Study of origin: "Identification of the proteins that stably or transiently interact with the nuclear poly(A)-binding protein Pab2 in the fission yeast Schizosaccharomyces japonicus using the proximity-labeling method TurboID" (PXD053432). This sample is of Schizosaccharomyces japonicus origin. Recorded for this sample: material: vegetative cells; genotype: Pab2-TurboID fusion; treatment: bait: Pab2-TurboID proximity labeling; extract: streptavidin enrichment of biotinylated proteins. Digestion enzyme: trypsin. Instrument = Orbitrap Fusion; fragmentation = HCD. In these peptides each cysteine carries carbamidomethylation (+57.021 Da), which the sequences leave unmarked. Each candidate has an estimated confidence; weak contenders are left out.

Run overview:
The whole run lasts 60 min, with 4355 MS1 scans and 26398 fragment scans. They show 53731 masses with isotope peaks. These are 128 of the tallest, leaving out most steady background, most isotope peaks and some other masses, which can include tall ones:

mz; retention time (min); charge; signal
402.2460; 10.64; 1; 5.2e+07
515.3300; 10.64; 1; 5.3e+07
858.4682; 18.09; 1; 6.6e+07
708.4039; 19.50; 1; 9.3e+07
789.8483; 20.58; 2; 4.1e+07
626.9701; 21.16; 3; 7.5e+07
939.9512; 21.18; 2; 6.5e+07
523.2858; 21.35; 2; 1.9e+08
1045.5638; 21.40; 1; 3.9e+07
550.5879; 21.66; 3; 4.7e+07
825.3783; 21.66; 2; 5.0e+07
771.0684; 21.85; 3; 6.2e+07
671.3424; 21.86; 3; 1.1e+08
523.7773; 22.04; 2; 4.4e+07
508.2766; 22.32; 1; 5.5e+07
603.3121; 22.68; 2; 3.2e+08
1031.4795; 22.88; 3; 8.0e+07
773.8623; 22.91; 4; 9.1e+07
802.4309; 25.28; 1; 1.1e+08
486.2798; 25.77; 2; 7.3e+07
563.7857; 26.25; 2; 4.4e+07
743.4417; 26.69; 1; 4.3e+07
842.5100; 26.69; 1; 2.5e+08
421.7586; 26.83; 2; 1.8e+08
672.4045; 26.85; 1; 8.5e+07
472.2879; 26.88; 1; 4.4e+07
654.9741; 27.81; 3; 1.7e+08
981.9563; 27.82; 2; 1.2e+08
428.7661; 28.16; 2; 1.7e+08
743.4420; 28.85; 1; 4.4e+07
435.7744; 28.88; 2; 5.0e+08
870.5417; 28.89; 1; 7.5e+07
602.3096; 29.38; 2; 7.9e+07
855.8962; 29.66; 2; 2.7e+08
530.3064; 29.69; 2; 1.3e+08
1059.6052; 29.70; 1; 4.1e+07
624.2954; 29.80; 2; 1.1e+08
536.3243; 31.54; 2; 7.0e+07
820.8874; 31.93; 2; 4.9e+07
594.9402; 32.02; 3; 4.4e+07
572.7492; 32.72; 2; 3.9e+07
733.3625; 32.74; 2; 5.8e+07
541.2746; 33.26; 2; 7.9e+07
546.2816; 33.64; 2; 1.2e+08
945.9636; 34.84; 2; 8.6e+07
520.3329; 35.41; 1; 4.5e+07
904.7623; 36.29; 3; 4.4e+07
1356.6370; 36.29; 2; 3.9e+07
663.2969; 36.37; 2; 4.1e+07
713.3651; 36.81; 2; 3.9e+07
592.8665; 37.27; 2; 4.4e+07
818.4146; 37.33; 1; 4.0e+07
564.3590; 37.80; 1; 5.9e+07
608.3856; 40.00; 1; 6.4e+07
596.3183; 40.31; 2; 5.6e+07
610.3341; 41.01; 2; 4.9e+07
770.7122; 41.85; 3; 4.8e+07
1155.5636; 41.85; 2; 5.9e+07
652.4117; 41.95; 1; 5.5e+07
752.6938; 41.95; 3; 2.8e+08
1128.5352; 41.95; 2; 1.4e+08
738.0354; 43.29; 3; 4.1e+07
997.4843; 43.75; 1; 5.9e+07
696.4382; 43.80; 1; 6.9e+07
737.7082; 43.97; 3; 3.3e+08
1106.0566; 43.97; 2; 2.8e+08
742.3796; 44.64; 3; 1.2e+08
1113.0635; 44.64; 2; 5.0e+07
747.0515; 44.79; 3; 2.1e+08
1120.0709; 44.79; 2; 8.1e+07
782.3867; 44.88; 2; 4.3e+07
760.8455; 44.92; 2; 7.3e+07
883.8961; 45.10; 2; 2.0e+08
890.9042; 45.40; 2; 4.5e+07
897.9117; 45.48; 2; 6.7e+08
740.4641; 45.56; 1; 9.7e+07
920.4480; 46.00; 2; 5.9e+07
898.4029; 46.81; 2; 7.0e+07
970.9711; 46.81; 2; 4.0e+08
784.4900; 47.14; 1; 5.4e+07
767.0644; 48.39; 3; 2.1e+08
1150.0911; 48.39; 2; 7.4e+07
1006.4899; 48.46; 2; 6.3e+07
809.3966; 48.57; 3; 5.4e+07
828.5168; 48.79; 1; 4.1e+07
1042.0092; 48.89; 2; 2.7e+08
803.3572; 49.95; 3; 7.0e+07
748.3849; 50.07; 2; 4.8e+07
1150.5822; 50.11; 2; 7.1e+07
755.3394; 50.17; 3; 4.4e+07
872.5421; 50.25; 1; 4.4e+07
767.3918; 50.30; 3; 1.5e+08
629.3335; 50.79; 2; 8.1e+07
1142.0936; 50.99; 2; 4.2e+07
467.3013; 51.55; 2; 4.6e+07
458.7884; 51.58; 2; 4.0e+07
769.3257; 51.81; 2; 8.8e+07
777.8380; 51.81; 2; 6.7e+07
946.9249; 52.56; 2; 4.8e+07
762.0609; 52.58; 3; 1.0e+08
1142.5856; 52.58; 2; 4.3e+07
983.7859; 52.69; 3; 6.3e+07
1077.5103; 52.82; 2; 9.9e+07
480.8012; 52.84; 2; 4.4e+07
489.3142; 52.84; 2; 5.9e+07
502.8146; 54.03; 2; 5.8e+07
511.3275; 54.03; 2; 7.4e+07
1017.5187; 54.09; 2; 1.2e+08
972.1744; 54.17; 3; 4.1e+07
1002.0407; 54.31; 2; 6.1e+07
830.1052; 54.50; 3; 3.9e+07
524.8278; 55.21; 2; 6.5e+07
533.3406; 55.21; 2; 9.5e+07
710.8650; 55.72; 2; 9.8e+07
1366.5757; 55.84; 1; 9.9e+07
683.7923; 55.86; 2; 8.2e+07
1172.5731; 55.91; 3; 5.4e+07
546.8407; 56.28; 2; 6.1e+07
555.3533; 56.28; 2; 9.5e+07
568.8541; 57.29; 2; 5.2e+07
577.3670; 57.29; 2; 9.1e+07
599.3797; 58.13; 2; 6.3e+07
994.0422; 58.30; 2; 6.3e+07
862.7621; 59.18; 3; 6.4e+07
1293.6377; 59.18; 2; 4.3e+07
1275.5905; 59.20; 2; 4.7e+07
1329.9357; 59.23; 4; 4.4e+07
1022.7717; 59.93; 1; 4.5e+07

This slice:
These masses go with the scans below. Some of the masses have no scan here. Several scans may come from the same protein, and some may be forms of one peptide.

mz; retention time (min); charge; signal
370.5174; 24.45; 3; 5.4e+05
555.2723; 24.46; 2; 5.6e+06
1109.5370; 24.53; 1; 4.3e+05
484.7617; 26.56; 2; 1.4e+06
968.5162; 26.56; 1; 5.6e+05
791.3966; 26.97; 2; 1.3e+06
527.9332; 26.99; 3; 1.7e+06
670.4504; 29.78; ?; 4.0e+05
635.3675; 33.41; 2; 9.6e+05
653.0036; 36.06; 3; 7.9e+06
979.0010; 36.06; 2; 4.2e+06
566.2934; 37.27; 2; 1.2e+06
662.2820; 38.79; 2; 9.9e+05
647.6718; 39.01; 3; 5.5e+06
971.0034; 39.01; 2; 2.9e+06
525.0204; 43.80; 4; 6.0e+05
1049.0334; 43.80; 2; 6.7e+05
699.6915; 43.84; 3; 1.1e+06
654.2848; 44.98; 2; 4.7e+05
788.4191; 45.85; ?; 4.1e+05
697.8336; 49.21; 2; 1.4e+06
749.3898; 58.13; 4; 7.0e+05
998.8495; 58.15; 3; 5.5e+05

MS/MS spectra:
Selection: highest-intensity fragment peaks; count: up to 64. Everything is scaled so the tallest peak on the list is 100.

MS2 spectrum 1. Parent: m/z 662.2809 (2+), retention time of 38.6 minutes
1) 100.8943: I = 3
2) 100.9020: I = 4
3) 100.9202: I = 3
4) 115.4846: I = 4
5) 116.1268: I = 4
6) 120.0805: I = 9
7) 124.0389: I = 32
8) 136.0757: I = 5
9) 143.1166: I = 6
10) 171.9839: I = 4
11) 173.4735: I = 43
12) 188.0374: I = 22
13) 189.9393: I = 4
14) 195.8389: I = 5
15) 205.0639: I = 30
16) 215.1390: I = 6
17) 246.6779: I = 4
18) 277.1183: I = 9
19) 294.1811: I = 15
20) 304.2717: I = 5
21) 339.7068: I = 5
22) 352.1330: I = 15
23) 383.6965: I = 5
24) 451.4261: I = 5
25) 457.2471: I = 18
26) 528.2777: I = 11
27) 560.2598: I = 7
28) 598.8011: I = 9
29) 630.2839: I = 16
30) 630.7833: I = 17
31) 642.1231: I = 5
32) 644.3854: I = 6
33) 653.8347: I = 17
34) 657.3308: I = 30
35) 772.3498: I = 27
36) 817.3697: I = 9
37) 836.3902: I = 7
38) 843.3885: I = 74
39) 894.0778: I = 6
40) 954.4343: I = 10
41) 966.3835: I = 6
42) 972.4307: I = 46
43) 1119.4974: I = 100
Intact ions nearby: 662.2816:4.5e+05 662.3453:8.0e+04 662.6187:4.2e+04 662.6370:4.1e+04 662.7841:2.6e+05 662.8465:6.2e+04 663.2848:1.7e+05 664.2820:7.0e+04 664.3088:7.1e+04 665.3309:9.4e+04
Peptide: GM(+15.99)FEADEAYFK (prob. 0.99)
Protein: Fructose-bisphosphate aldolase (SJAG_01310, B6K0B6)
Peak assignments: [(1119.4974, "y9"), (843.3885, "y7"), (972.4307, "y8"), (205.0639, "b2"), (657.3308, "y5"), (772.3498, "y6"), (457.2471, "y3"), (630.7833, "precursor-CH4SO++ M+1"), (630.2839, "precursor-CH4SO++"), (294.1811, "y2"), (352.1330, "b3"), (528.2777, "y4"), (120.0805, "F immonium"), (277.1183, "FE internal"), (966.3835, "b9-CH4SO"), (136.0757, "Y immonium")]

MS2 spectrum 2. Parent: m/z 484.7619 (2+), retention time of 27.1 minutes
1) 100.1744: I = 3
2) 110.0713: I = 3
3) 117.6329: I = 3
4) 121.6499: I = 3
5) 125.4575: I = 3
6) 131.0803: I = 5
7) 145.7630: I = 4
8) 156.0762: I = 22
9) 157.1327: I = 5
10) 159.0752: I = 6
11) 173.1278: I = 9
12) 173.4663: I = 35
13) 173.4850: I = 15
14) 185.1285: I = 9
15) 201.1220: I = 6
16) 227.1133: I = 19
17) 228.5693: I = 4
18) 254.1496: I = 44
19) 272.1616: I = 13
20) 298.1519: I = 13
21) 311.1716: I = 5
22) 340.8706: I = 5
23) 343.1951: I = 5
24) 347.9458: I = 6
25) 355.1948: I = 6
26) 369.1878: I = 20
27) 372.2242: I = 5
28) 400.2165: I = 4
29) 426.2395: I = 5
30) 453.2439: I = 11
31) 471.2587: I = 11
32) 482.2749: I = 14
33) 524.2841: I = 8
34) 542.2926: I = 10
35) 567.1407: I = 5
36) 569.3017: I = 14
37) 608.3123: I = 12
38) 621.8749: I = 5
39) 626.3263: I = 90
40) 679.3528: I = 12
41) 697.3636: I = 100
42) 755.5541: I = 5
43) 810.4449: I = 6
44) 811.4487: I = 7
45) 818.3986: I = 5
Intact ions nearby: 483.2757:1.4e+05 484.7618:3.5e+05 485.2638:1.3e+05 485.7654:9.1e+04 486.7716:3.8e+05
Peptide: ASIAGSIAAAH (prob. 0.99)
Protein: Fructose-bisphosphate aldolase (SJAG_01310, B6K0B6)
Peak assignments: [(697.3636, "y8"), (626.3263, "y7"), (254.1496, "b3-H2O"), (156.0762, "y1"), (369.1878, "y4"), (227.1133, "y2"), (569.3017, "y6"), (482.2749, "y5"), (272.1616, "b3"), (298.1519, "y3"), (679.3528, "y8-H2O"), (608.3123, "y7-H2O"), (185.1285, "IA internal"), (173.1278, "SI-CO internal"), (201.1220, "SI internal"), (810.4449, "y9"), (159.0752, "b2"), (372.2242, "a5"), (157.1327, "IA-CO internal"), (131.0803, "a2"), (343.1951, "b4"), (400.2165, "b5"), (110.0713, "H immonium")]

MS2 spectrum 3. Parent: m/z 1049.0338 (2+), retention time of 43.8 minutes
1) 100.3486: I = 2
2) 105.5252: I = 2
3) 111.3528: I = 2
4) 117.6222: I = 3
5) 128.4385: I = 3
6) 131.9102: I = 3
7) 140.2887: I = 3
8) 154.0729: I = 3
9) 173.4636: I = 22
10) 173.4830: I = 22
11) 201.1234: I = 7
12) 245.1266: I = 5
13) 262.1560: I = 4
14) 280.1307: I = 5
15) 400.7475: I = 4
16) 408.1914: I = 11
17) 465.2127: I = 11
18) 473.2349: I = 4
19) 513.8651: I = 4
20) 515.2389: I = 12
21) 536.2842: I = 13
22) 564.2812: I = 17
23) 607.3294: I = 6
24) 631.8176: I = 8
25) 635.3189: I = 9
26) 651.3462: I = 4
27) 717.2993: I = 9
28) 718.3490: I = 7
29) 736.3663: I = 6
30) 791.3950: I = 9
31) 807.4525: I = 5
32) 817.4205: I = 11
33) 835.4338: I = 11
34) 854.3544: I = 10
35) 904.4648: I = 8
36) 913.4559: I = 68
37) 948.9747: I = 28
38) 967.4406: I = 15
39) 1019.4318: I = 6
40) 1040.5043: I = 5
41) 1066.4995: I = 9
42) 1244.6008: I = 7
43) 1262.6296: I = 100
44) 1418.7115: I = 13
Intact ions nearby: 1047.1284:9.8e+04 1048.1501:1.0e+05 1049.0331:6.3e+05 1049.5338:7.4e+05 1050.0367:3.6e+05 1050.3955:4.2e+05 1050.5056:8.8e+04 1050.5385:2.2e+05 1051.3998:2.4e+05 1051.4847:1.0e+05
Peptide: SIAPFYGVPVVLHSDHCAK (prob. 0.99)
Protein: Fructose-bisphosphate aldolase (SJAG_01310, B6K0B6)
Peak assignments: [(1262.6296, "y11"), (913.4559, "y16++"), (948.9747, "y17++"), (564.2812, "PFYGV internal"), (967.4406, "y8"), (1418.7115, "y13"), (515.2389, "y4"), (835.4338, "b8"), (817.4205, "b8-H2O"), (465.2127, "PFYG internal"), (408.1914, "PFY internal"), (854.3544, "y7"), (791.3950, "y14++"), (717.2993, "y6"), (1066.4995, "y9"), (631.8176, "y11++"), (718.3490, "b7-H2O"), (201.1234, "b2"), (736.3663, "b7"), (245.1266, "PF internal")]

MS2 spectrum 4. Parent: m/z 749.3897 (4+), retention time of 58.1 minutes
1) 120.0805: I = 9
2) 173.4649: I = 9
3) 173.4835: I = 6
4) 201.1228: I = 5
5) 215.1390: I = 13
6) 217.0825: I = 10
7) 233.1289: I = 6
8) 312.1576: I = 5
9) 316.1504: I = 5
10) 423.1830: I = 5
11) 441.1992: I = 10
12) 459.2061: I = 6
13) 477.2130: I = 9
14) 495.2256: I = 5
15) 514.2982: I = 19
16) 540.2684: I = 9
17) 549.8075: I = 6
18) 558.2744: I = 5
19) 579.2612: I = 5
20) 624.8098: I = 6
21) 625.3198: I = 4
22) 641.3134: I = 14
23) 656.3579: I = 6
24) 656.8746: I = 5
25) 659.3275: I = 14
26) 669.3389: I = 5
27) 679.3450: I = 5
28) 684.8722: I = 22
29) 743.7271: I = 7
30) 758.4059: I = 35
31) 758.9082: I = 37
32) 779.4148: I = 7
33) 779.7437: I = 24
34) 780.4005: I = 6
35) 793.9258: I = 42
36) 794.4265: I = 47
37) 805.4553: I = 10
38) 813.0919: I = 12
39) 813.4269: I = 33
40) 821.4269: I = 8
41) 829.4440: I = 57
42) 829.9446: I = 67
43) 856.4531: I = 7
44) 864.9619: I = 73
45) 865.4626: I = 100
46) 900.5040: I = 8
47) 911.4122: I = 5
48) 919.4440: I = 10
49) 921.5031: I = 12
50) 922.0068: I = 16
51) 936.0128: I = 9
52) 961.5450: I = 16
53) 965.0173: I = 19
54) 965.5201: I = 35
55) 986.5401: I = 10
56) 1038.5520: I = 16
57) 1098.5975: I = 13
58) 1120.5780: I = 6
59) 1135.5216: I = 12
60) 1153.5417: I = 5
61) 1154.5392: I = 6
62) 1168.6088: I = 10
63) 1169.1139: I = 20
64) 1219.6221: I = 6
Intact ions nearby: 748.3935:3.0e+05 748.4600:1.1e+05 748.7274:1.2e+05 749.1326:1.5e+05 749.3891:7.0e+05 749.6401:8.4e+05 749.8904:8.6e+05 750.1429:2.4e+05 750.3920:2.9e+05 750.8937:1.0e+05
Peptide: ELSEVTPYFSIAAAFGNVHGVYKPGNVK (prob. 0.99)
Protein: Fructose-bisphosphate aldolase (SJAG_01310, B6K0B6)
Peak assignments: [(865.4626, "y17++ M+1"), (864.9619, "y17++"), (829.9446, "y16++ M+1"), (829.4440, "y16++"), (794.4265, "y15++ M+1"), (793.9258, "y15++"), (758.9082, "y14++ M+1"), (758.4059, "y14++"), (965.5201, "y19++ M+1"), (684.8722, "y13++"), (1169.1139, "y22++ M+1"), (514.2982, "y5"), (965.0173, "y19++"), (1038.5520, "y20++"), (922.0068, "y18++ M+1"), (961.5450, "y9"), (641.3134, "b6-H2O"), (659.3275, "b6"), (215.1390, "a2"), (1098.5975, "y10"), (921.5031, "y18++"), (1135.5216, "b10-H2O"), (813.0919, "y23+++"), (1168.6088, "y22++"), (217.0825, "SE internal"), (919.4440, "b8"), (805.4553, "y7"), (441.1992, "b4-H2O"), (120.0805, "F immonium"), (540.2684, "b5-H2O"), (856.4531, "y17-NH3++"), (779.4148, "y22+++"), (459.2061, "b4"), (1154.5392, "b10 M+1"), (549.8075, "y10++"), (656.3579, "y12++"), (679.3450, "PYFSIA internal"), (1153.5417, "b10"), (316.1504, "SEV internal"), (558.2744, "b5"), (201.1228, "LS internal"), (312.1576, "b3-H2O"), (495.2256, "PYFS internal")]

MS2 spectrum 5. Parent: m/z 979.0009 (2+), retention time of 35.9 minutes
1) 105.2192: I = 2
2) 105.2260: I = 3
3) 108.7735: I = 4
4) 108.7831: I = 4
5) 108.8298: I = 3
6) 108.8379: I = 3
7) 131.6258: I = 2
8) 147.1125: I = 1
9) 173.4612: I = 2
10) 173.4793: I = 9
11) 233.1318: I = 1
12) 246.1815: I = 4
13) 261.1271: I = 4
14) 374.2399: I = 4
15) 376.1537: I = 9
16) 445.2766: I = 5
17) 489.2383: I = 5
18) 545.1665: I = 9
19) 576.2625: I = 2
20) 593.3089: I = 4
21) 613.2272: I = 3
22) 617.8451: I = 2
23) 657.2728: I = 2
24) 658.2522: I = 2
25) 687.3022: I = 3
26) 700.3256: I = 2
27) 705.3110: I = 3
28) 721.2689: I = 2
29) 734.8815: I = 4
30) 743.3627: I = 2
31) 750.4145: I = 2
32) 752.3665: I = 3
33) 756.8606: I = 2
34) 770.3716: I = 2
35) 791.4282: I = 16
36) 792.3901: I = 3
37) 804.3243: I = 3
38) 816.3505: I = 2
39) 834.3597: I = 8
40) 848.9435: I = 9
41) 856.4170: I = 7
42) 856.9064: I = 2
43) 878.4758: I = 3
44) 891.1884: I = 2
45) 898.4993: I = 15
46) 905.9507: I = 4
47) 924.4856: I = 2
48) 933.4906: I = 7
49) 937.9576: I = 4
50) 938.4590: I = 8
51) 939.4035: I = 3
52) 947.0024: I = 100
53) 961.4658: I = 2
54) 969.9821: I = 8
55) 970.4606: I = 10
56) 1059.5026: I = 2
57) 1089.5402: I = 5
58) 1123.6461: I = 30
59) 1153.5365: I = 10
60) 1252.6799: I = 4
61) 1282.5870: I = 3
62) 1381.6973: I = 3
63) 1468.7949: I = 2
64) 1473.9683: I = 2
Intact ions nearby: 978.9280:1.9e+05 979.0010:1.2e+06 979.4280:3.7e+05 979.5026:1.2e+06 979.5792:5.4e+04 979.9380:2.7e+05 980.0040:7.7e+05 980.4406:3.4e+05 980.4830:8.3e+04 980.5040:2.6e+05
Peptide: M(+15.99)LDLSEEPKPENIAQVK (prob. 0.99)
Protein: Fructose-bisphosphate aldolase (SJAG_01310, B6K0B6)
Peak assignments: [(947.0024, "precursor-CH4SO++"), (1123.6461, "y10"), (791.4282, "y14++"), (898.4993, "y8"), (376.1537, "b3"), (848.9435, "y15++"), (834.3597, "b7"), (856.4170, "b15++"), (445.2766, "y4"), (489.2383, "b4"), (905.9507, "b16++"), (374.2399, "y3"), (1252.6799, "y11"), (246.1815, "y2"), (734.8815, "y13++"), (261.1271, "b2"), (792.3901, "b14++"), (687.3022, "b6-H2O"), (705.3110, "b6"), (816.3505, "b7-H2O"), (1059.5026, "b9"), (617.8451, "y11-H2O++"), (576.2625, "b5"), (700.3256, "b12++"), (756.8606, "b13++"), (233.1318, "a2"), (147.1125, "y1")]

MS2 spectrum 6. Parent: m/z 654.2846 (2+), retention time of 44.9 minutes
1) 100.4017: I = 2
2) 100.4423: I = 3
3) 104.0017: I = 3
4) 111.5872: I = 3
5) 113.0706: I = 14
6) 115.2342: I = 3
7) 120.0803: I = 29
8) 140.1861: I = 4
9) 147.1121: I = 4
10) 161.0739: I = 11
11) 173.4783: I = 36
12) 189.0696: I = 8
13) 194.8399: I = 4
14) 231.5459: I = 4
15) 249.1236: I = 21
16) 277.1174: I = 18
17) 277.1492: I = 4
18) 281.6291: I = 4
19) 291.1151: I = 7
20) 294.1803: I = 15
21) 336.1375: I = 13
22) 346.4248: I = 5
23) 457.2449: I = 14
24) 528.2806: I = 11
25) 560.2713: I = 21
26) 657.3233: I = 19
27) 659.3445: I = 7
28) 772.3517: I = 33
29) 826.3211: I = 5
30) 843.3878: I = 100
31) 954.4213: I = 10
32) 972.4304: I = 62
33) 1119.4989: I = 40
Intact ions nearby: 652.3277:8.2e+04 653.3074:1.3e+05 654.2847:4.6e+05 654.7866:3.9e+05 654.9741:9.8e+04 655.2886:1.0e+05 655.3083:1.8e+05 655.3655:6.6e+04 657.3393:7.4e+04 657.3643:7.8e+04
Relative to scan 1, the neutral mass is about 15.99 Da lighter. Shared peaks include scan 1's y2, y3, y4, y5, y6, y7, y8 and y9. Shifted by that mass: scan 1's b2 to 189.0696, b3 to 336.1375.
Peptide: GMFEADEAYFK (prob. 0.99)
Protein: Fructose-bisphosphate aldolase (SJAG_01310, B6K0B6)
Peak assignments: [(843.3878, "y7"), (972.4304, "y8"), (1119.4989, "y9"), (772.3517, "y6"), (120.0803, "F immonium"), (249.1236, "FE-CO internal"), (657.3233, "y5"), (277.1174, "FE internal"), (294.1803, "y2"), (457.2449, "y3"), (336.1375, "b3"), (528.2806, "y4"), (161.0739, "a2"), (954.4213, "y8-H2O"), (189.0696, "b2"), (147.1121, "y1")]

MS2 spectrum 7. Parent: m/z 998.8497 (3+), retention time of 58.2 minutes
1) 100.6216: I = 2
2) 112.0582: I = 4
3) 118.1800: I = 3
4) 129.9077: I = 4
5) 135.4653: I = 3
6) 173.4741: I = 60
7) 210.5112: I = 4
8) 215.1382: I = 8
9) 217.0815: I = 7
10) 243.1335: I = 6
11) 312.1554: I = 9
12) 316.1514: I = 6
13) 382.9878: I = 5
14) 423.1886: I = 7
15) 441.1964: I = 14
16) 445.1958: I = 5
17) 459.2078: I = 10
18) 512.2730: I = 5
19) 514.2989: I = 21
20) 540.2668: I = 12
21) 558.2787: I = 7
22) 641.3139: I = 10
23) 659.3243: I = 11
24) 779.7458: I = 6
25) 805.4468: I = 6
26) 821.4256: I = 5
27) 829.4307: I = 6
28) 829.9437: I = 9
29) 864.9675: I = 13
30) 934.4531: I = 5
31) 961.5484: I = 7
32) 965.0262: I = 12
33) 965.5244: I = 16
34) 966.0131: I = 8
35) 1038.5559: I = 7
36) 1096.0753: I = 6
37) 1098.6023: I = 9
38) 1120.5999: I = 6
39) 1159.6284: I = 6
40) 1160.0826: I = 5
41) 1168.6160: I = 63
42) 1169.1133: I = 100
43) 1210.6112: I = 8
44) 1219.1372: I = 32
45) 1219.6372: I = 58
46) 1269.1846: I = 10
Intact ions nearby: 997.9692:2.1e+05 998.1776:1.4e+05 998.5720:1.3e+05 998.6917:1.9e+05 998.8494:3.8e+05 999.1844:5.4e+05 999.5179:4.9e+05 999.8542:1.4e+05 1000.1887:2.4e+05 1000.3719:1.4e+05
Same neutral mass as scan 4, at another charge and at about the same time. Recurring here: scan 4's y5, y7, y9, y10, y17++, y19++, y20++ and y22++.
Peptide: ELSEVTPYFSIAAAFGNVHGVYKPGNVK (prob. 0.90)
Protein: Fructose-bisphosphate aldolase (SJAG_01310, B6K0B6)
Peak assignments: [(1169.1133, "y22++ M+1"), (1168.6160, "y22++"), (1219.6372, "y23++ M+1"), (1219.1372, "y23++"), (514.2989, "y5"), (965.5244, "y19++ M+1"), (441.1964, "b4-H2O"), (864.9675, "y17++"), (540.2668, "b5-H2O"), (965.0262, "y19++"), (659.3243, "b6"), (641.3139, "b6-H2O"), (459.2078, "b4"), (312.1554, "b3-H2O"), (1098.6023, "y10"), (1210.6112, "y23-NH3++"), (215.1382, "a2"), (1038.5559, "y20++"), (558.2787, "b5"), (217.0815, "SE internal"), (961.5484, "y9"), (805.4468, "y7"), (316.1514, "SEV internal"), (243.1335, "b2")]

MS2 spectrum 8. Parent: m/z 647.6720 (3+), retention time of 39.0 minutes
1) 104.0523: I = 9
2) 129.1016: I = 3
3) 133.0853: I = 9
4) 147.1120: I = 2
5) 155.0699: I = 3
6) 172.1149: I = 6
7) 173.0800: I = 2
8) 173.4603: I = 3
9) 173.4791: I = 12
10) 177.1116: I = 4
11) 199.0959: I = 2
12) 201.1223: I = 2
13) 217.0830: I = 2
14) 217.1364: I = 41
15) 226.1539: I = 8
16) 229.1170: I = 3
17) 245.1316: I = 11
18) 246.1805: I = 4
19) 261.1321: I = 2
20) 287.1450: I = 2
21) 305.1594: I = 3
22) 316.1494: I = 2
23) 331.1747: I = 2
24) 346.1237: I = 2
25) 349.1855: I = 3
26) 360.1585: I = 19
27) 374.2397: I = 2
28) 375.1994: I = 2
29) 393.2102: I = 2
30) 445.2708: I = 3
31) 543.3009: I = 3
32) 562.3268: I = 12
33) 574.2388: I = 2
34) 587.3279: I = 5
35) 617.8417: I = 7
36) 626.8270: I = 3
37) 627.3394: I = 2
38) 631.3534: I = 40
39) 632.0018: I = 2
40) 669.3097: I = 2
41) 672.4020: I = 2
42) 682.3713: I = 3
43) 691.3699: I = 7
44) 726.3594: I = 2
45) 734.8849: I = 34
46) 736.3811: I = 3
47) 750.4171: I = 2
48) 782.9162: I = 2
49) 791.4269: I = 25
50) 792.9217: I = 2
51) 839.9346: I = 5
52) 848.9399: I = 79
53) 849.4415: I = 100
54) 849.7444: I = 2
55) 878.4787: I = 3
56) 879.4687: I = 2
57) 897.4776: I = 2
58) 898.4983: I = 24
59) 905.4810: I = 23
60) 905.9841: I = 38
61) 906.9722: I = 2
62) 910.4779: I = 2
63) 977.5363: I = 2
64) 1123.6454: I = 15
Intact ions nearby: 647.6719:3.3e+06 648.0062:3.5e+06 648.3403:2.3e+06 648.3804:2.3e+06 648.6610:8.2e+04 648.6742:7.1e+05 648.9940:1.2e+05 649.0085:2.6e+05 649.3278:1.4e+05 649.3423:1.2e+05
Relative to scan 5, the neutral mass is about 15.99 Da lighter. The peaks in common include that scan's y1, y2, y3, y8, y10, y13++, y14++ and y15++. Shifted by that mass: that scan's b2 to 245.1316, b3 to 360.1585.
Peptide: MLDLSEEPKPENIAQVK (prob. 0.99)
Protein: Fructose-bisphosphate aldolase (SJAG_01310, B6K0B6)
Peak assignments: [(849.4415, "y15++ M+1"), (848.9399, "y15++"), (217.1364, "a2"), (905.9841, "y16++ M+1"), (734.8849, "y13++"), (791.4269, "y14++"), (898.4983, "y8"), (905.4810, "y16++"), (360.1585, "b3"), (1123.6454, "y10"), (562.3268, "y10++"), (245.1316, "b2"), (104.0523, "M immonium"), (226.1539, "PK internal"), (691.3699, "y12++"), (617.8417, "y11-H2O++"), (839.9346, "y15-H2O++"), (246.1805, "y2"), (229.1170, "LD internal"), (129.1016, "y1-H2O"), (201.1223, "LS internal"), (672.4020, "y6"), (316.1494, "DLS internal"), (147.1120, "y1"), (346.1237, "SEE internal"), (374.2397, "y3"), (782.9162, "y14-NH3++"), (217.0830, "SE internal")]

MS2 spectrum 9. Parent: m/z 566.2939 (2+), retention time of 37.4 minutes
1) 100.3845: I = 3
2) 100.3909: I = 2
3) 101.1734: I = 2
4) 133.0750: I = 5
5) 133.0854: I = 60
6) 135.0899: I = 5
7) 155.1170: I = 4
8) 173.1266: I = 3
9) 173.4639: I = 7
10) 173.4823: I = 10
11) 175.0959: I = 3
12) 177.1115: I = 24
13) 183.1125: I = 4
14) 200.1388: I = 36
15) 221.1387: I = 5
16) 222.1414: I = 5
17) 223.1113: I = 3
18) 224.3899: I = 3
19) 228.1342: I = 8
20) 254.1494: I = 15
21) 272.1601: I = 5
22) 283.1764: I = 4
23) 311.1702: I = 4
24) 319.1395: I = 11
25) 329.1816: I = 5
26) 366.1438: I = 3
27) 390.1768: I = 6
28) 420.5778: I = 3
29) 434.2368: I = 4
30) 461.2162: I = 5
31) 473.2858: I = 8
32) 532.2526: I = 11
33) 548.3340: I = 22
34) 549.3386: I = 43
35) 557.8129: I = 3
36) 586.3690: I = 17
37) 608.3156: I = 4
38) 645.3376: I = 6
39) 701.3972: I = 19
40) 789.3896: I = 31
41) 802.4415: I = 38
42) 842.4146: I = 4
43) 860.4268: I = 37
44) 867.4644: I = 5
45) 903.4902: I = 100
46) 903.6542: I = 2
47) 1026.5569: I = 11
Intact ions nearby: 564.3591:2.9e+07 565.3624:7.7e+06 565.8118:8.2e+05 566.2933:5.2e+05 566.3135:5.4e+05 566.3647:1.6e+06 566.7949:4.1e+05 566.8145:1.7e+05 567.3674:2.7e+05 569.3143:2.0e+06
Compared with scan 2, this peptide measures about 163.06 Da heavier. The peaks in common include scan 2's b3. Shifted by that mass: scan 2's y1 to 319.1395 (y2 here), y2 to 390.1768 (y3 here), y3 to 461.2162 (y4 here), y4 to 532.2526 (y5 here), y5 to 645.3376 (y6 here).
Peptide: ASIAGSIAAAHY (prob. 0.99)
Protein: Fructose-bisphosphate aldolase (SJAG_01310, B6K0B6)
Peak assignments: [(860.4268, "y9"), (789.3896, "y8"), (254.1494, "b3-H2O"), (319.1395, "y2"), (532.2526, "y5"), (390.1768, "y3"), (645.3376, "y6"), (272.1601, "b3"), (329.1816, "SIAG internal"), (461.2162, "y4"), (842.4146, "y9-H2O")]

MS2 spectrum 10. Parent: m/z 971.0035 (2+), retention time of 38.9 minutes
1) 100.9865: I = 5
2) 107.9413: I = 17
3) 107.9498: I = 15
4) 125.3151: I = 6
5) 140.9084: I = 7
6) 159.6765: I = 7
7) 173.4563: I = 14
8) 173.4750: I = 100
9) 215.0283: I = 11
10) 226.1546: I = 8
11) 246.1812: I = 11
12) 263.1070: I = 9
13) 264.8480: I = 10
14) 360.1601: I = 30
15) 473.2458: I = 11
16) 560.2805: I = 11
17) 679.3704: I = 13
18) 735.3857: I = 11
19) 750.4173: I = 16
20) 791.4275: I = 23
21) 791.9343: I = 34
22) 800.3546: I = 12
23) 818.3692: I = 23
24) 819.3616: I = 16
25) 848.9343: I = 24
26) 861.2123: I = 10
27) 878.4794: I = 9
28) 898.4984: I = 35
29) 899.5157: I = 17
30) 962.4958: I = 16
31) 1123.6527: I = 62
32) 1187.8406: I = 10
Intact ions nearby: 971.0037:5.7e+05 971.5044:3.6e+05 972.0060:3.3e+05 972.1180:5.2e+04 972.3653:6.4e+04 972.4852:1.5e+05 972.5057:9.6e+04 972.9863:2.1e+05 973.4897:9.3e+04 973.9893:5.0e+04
Same neutral mass as scan 8, at another charge and at about the same time. Shared peaks include scan 8's b3, y2, y8, y10, y14++ and y15++.
Peptide: MLDLSEEPKPENIAQVK (prob. 0.90)
Protein: Fructose-bisphosphate aldolase (SJAG_01310, B6K0B6)
Peak assignments: [(1123.6527, "y10"), (898.4984, "y8"), (791.9343, "y14++ M+1"), (360.1601, "b3"), (848.9343, "y15++"), (818.3692, "b7"), (791.4275, "y14++"), (962.4958, "precursor-NH3++"), (800.3546, "b7-H2O"), (246.1812, "y2"), (473.2458, "b4"), (560.2805, "b5"), (226.1546, "PK internal")]

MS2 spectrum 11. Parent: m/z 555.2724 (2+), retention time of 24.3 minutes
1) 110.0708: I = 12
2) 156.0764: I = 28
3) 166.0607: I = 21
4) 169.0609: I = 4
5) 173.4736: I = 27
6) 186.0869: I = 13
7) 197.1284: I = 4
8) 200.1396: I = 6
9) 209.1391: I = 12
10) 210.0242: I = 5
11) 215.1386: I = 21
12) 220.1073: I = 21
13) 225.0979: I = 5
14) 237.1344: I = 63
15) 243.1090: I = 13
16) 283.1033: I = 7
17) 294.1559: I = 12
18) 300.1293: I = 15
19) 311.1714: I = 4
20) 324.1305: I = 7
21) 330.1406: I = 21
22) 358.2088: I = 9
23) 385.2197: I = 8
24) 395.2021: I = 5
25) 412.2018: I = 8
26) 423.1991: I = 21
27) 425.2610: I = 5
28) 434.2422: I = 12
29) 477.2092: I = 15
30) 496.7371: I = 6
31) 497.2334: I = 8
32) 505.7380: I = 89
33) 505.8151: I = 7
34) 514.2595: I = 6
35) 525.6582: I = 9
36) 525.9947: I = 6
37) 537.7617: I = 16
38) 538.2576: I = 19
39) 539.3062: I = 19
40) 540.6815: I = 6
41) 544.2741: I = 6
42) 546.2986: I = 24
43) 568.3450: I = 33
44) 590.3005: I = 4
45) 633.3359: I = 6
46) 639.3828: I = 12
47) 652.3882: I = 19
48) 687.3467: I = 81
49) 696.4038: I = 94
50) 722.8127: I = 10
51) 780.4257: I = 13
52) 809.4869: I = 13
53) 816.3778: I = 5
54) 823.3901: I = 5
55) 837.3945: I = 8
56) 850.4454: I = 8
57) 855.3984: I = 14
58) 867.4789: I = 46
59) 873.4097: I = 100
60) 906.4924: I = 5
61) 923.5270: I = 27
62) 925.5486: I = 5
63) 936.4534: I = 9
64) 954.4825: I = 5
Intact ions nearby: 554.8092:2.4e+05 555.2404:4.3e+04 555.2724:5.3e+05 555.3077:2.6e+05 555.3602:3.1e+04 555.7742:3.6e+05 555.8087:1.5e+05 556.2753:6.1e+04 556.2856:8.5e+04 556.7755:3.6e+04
Peptide: VHGEPLFSSH (prob. 0.99)
Protein: Fructose-bisphosphate aldolase (SJAG_01310, B6K0B6)
Peak assignments: [(873.4097, "y8"), (505.7380, "y9++"), (687.3467, "y6"), (237.1344, "b2"), (156.0764, "y1"), (423.1991, "b4"), (330.1406, "y3"), (477.2092, "y4"), (855.3984, "y8-H2O"), (243.1090, "y2"), (294.1559, "b3"), (209.1391, "a2"), (110.0708, "H immonium"), (936.4534, "b9-H2O"), (324.1305, "HGE internal"), (496.7371, "y9-H2O++"), (633.3359, "b6"), (395.2021, "a4"), (225.0979, "y2-H2O")]

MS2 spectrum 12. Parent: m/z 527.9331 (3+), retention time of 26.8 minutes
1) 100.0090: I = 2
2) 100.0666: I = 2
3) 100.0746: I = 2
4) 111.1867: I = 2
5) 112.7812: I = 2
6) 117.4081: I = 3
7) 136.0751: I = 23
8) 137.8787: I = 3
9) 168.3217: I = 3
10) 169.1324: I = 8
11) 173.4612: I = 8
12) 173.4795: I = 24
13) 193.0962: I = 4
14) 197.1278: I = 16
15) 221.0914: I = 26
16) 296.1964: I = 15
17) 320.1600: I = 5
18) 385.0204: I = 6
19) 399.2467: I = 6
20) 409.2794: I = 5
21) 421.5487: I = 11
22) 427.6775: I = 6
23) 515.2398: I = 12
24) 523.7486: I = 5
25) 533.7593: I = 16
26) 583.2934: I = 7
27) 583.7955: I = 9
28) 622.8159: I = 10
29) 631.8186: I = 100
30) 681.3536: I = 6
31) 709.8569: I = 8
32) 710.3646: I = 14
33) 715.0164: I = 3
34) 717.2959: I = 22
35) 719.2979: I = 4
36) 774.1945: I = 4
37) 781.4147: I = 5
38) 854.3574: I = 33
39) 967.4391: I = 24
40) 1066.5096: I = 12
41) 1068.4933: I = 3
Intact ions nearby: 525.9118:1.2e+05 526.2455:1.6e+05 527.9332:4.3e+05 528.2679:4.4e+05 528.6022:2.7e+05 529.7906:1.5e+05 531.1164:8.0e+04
Against scan 3, this peptide measures about 515.28 Da lighter. Recurring here: that scan's y4, y6, y7, y8, y9 and y11++. Moved by the same mass, divided by the ion's charge: that scan's b7 to 221.0914 (b2 here), b8 to 320.1600 (b3 here), y14++ to 533.7593 (y9++ here).
Peptide: YGVPVVLHSDHCAK (prob. 0.99)
Protein: Fructose-bisphosphate aldolase (SJAG_01310, B6K0B6)
Peak assignments: [(631.8186, "y11++"), (854.3574, "y7"), (221.0914, "b2"), (967.4391, "y8"), (136.0751, "Y immonium"), (717.2959, "y6"), (533.7593, "y9++"), (197.1278, "VP internal"), (296.1964, "VPV internal"), (710.3646, "y13++ M+1"), (1066.5096, "y9"), (515.2398, "y4"), (421.5487, "y11+++"), (622.8159, "y11-H2O++"), (583.7955, "y10++ M+1"), (169.1324, "VP-CO internal"), (709.8569, "y13++"), (583.2934, "y10++"), (427.6775, "y7++"), (681.3536, "y12++"), (320.1600, "b3"), (409.2794, "PVVL internal"), (193.0962, "a2")]

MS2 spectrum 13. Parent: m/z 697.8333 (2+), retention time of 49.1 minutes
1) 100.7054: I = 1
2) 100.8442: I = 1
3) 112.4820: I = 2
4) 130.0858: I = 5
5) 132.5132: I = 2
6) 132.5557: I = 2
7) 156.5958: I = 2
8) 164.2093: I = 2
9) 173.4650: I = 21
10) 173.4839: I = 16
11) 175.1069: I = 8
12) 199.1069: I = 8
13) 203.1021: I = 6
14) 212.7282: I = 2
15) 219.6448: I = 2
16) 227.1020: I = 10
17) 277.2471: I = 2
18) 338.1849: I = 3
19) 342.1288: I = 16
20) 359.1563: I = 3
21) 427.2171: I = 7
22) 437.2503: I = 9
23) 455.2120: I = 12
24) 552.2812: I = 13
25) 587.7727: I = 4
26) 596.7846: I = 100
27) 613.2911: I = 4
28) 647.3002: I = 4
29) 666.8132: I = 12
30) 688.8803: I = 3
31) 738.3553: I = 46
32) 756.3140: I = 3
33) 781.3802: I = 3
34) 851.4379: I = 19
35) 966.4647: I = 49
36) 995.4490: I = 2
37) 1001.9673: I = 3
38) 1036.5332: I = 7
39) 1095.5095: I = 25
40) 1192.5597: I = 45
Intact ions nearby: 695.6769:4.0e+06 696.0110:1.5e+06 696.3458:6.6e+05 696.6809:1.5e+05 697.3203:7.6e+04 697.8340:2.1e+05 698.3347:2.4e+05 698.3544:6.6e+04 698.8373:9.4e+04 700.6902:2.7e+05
Peptide: TTPEDIWDVYR (prob. 0.99)
Protein: Fructose-bisphosphate aldolase (SJAG_01310, B6K0B6)
Peak assignments: [(596.7846, "y9++"), (966.4647, "y7"), (738.3553, "y5"), (1192.5597, "y9"), (1095.5095, "y8"), (851.4379, "y6"), (342.1288, "PED internal"), (552.2812, "y4"), (455.2120, "PEDI internal"), (227.1020, "PE internal"), (437.2503, "y3"), (175.1069, "a2"), (199.1069, "TP internal"), (203.1021, "b2"), (587.7727, "y9-H2O++"), (756.3140, "PEDIWD internal"), (338.1849, "y2")]

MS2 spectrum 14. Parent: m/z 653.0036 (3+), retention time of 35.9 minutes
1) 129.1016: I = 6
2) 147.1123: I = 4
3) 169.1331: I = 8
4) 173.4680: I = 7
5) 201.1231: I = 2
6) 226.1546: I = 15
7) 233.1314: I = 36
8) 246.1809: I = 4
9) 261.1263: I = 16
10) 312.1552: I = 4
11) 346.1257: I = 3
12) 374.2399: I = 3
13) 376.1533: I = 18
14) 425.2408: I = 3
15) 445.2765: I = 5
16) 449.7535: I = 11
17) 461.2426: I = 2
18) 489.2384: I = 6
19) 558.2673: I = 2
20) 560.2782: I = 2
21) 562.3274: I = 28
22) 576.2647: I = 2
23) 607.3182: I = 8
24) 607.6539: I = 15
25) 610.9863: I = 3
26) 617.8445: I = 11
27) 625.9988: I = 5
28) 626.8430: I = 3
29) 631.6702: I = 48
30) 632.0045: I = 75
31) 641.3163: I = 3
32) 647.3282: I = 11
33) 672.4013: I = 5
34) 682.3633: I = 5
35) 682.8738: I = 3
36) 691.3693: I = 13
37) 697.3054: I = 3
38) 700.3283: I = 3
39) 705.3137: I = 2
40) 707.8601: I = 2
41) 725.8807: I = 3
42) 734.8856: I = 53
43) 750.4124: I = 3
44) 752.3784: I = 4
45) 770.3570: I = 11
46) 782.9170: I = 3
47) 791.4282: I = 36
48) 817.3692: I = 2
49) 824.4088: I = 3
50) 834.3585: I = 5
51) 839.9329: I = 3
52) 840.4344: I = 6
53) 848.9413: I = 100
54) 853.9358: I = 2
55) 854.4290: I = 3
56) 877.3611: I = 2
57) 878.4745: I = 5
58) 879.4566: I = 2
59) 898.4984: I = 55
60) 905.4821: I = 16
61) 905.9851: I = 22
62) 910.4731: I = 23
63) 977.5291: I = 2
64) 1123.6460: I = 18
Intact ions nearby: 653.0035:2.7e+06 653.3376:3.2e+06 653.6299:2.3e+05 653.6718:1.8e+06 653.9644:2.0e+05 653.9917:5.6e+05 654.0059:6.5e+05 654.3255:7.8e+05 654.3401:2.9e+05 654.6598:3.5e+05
The same neutral mass as scan 5, in a different charge state and at about the same time. Recurring here: that scan's y2, y3, y4, y8, y10, y13++, y14++ and y15++.
Peptide: M(+15.99)LDLSEEPKPENIAQVK (prob. 0.99)
Protein: Fructose-bisphosphate aldolase (SJAG_01310, B6K0B6)
Peak assignments: [(848.9413, "y15++"), (632.0045, "precursor-CH4SO+++ M+1"), (898.4984, "y8"), (734.8856, "y13++"), (631.6702, "precursor-CH4SO+++"), (791.4282, "y14++"), (233.1314, "a2"), (562.3274, "y10++"), (905.9851, "y16++ M+1"), (376.1533, "b3"), (1123.6460, "y10"), (261.1263, "b2"), (905.4821, "y16++"), (226.1546, "PK internal"), (691.3693, "y12++"), (617.8445, "y11-H2O++"), (770.3570, "b7-CH4SO"), (647.3282, "precursor-NH3+++"), (449.7535, "y8++"), (840.4344, "y15-NH3++"), (129.1016, "y1-H2O"), (489.2384, "b4"), (445.2765, "y4"), (682.3633, "y12-H2O++"), (672.4013, "y6"), (834.3585, "b7"), (246.1809, "y2"), (312.1552, "b3-CH4SO"), (147.1123, "y1"), (374.2399, "y3"), (626.8430, "y11++"), (839.9329, "y15-H2O++"), (425.2408, "b4-CH4SO"), (725.8807, "y13-H2O++"), (782.9170, "y14-NH3++"), (700.3283, "b12++"), (641.3163, "b6-CH4SO"), (346.1257, "SEE internal"), (705.3137, "b6"), (461.2426, "a4"), (576.2647, "b5"), (201.1231, "LS internal")]

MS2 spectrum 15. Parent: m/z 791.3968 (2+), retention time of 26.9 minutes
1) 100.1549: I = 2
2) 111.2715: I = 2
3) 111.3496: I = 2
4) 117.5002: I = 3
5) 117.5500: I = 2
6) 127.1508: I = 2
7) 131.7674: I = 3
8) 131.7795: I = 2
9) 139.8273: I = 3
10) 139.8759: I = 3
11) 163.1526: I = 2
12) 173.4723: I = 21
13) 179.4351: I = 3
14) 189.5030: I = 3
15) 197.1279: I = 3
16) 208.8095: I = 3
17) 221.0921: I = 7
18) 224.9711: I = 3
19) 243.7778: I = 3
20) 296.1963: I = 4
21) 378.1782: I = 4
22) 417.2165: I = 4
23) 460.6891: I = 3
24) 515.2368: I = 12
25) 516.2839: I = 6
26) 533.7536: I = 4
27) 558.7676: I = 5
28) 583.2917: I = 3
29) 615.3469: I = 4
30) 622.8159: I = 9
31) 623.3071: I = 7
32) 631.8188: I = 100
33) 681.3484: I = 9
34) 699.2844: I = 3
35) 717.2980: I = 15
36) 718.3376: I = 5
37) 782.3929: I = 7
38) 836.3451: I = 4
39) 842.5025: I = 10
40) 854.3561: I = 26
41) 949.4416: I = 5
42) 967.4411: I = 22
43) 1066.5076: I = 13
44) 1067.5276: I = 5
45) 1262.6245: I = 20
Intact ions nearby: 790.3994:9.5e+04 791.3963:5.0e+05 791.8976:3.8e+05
The same neutral mass as scan 12, at another charge and at about the same time. The peaks in common include scan 12's y6, y7, y8, y9, y9++, y10++, y11++ and y12++.
Peptide: YGVPVVLHSDHCAK (prob. 0.99)
Protein: Fructose-bisphosphate aldolase (SJAG_01310, B6K0B6)
Peak assignments: [(631.8188, "y11++"), (854.3561, "y7"), (967.4411, "y8"), (1262.6245, "y11"), (717.2980, "y6"), (1066.5076, "y9"), (515.2368, "y4"), (681.3484, "y12++"), (622.8159, "y11-H2O++"), (221.0921, "b2"), (623.3071, "y11-NH3++"), (782.3929, "precursor-H2O++"), (516.2839, "b5"), (718.3376, "b13++"), (949.4416, "y8-H2O"), (296.1963, "VPV internal"), (378.1782, "y3"), (615.3469, "b6"), (417.2165, "b4"), (836.3451, "y7-H2O"), (533.7536, "y9++"), (699.2844, "y6-H2O"), (197.1279, "VP internal"), (583.2917, "y10++")]

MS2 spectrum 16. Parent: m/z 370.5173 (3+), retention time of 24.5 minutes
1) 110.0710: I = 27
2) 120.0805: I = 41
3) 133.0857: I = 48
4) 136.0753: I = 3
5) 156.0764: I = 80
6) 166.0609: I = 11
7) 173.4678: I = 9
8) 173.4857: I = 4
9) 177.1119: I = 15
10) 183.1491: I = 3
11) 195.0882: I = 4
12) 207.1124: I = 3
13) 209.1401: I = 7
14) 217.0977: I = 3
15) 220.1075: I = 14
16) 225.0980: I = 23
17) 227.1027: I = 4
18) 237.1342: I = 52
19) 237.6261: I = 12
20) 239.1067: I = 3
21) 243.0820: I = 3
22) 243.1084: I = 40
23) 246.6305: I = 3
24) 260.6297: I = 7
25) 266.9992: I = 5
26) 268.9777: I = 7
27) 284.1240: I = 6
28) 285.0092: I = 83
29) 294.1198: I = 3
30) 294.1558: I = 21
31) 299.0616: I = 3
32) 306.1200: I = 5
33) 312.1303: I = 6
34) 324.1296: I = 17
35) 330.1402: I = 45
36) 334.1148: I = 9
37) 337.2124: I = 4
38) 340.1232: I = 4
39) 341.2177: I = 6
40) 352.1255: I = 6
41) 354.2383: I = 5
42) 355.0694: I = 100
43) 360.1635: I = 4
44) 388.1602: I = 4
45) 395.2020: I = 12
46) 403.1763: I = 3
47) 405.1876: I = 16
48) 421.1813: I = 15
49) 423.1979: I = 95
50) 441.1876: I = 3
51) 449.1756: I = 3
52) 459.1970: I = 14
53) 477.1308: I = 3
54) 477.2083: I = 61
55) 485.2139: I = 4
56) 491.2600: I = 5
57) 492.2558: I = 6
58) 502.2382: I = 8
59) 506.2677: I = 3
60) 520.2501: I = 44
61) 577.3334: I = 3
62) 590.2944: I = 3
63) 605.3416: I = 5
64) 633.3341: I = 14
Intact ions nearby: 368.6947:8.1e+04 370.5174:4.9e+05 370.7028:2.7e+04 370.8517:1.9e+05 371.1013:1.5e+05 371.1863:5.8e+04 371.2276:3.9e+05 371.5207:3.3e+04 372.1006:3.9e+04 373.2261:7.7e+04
Same neutral mass as scan 11, at another charge and at about the same time. The peaks in common include that scan's b2, b3, b4, b6, y1, y2, y3 and y4.
Peptide: VHGEPLFSSH (prob. 0.99)
Protein: Fructose-bisphosphate aldolase (SJAG_01310, B6K0B6)
Peak assignments: [(423.1979, "b4"), (156.0764, "y1"), (477.2083, "y4"), (237.1342, "b2"), (330.1402, "y3"), (520.2501, "b5"), (120.0805, "F immonium"), (243.1084, "y2"), (110.0710, "H immonium"), (225.0980, "y2-H2O"), (294.1558, "b3"), (324.1296, "HGE internal"), (405.1876, "b4-H2O"), (421.1813, "HGEP internal"), (459.1970, "y4-H2O"), (633.3341, "b6"), (395.2020, "a4"), (502.2382, "b5-H2O"), (260.6297, "b5++"), (209.1401, "a2"), (492.2558, "a5"), (312.1303, "y3-H2O"), (284.1240, "GEP internal"), (306.1200, "HGE-H2O internal"), (605.3416, "a6"), (227.1027, "EP internal"), (195.0882, "HG internal"), (239.1067, "y4++"), (590.2944, "y5")]

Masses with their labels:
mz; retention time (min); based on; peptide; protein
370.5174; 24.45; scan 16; VHGEPLFSSH; Fructose-bisphosphate aldolase (B6K0B6)
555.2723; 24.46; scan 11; VHGEPLFSSH; Fructose-bisphosphate aldolase (B6K0B6)
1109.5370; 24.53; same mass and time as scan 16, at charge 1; VHGEPLFSSH; Fructose-bisphosphate aldolase (B6K0B6)
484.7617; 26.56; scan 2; ASIAGSIAAAH; Fructose-bisphosphate aldolase (B6K0B6)
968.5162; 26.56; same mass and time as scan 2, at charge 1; ASIAGSIAAAH; Fructose-bisphosphate aldolase (B6K0B6)
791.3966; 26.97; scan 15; YGVPVVLHSDHCAK; Fructose-bisphosphate aldolase (B6K0B6)
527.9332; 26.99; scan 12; YGVPVVLHSDHCAK; Fructose-bisphosphate aldolase (B6K0B6)
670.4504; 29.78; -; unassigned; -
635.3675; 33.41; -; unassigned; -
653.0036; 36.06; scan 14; M(+15.99)LDLSEEPKPENIAQVK; Fructose-bisphosphate aldolase (B6K0B6)
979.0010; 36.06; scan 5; M(+15.99)LDLSEEPKPENIAQVK; Fructose-bisphosphate aldolase (B6K0B6)
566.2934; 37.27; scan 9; ASIAGSIAAAHY; Fructose-bisphosphate aldolase (B6K0B6)
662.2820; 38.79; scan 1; GM(+15.99)FEADEAYFK; Fructose-bisphosphate aldolase (B6K0B6)
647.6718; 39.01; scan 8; MLDLSEEPKPENIAQVK; Fructose-bisphosphate aldolase (B6K0B6)
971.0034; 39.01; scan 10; MLDLSEEPKPENIAQVK; Fructose-bisphosphate aldolase (B6K0B6)
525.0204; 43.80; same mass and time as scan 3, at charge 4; SIAPFYGVPVVLHSDHCAK; Fructose-bisphosphate aldolase (B6K0B6)
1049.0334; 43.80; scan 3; SIAPFYGVPVVLHSDHCAK; Fructose-bisphosphate aldolase (B6K0B6)
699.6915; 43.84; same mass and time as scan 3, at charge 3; SIAPFYGVPVVLHSDHCAK; Fructose-bisphosphate aldolase (B6K0B6)
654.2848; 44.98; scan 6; GMFEADEAYFK; Fructose-bisphosphate aldolase (B6K0B6)
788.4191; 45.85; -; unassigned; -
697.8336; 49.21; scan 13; TTPEDIWDVYR; Fructose-bisphosphate aldolase (B6K0B6)
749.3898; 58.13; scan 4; ELSEVTPYFSIAAAFGNVHGVYKPGNVK; Fructose-bisphosphate aldolase (B6K0B6)
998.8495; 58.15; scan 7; ELSEVTPYFSIAAAFGNVHGVYKPGNVK; Fructose-bisphosphate aldolase (B6K0B6)

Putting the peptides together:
- Scans 1, 2, 3, 4, 5, 6, 7, 8, 9, 10, 11, 12, 13, 14, 15 and 16: 9 peptides of Fructose-bisphosphate aldolase (SJAG_01310, B6K0B6). These scans cover residues 80-91, 94-112, 120-157 and 196-234 of its 358 residues.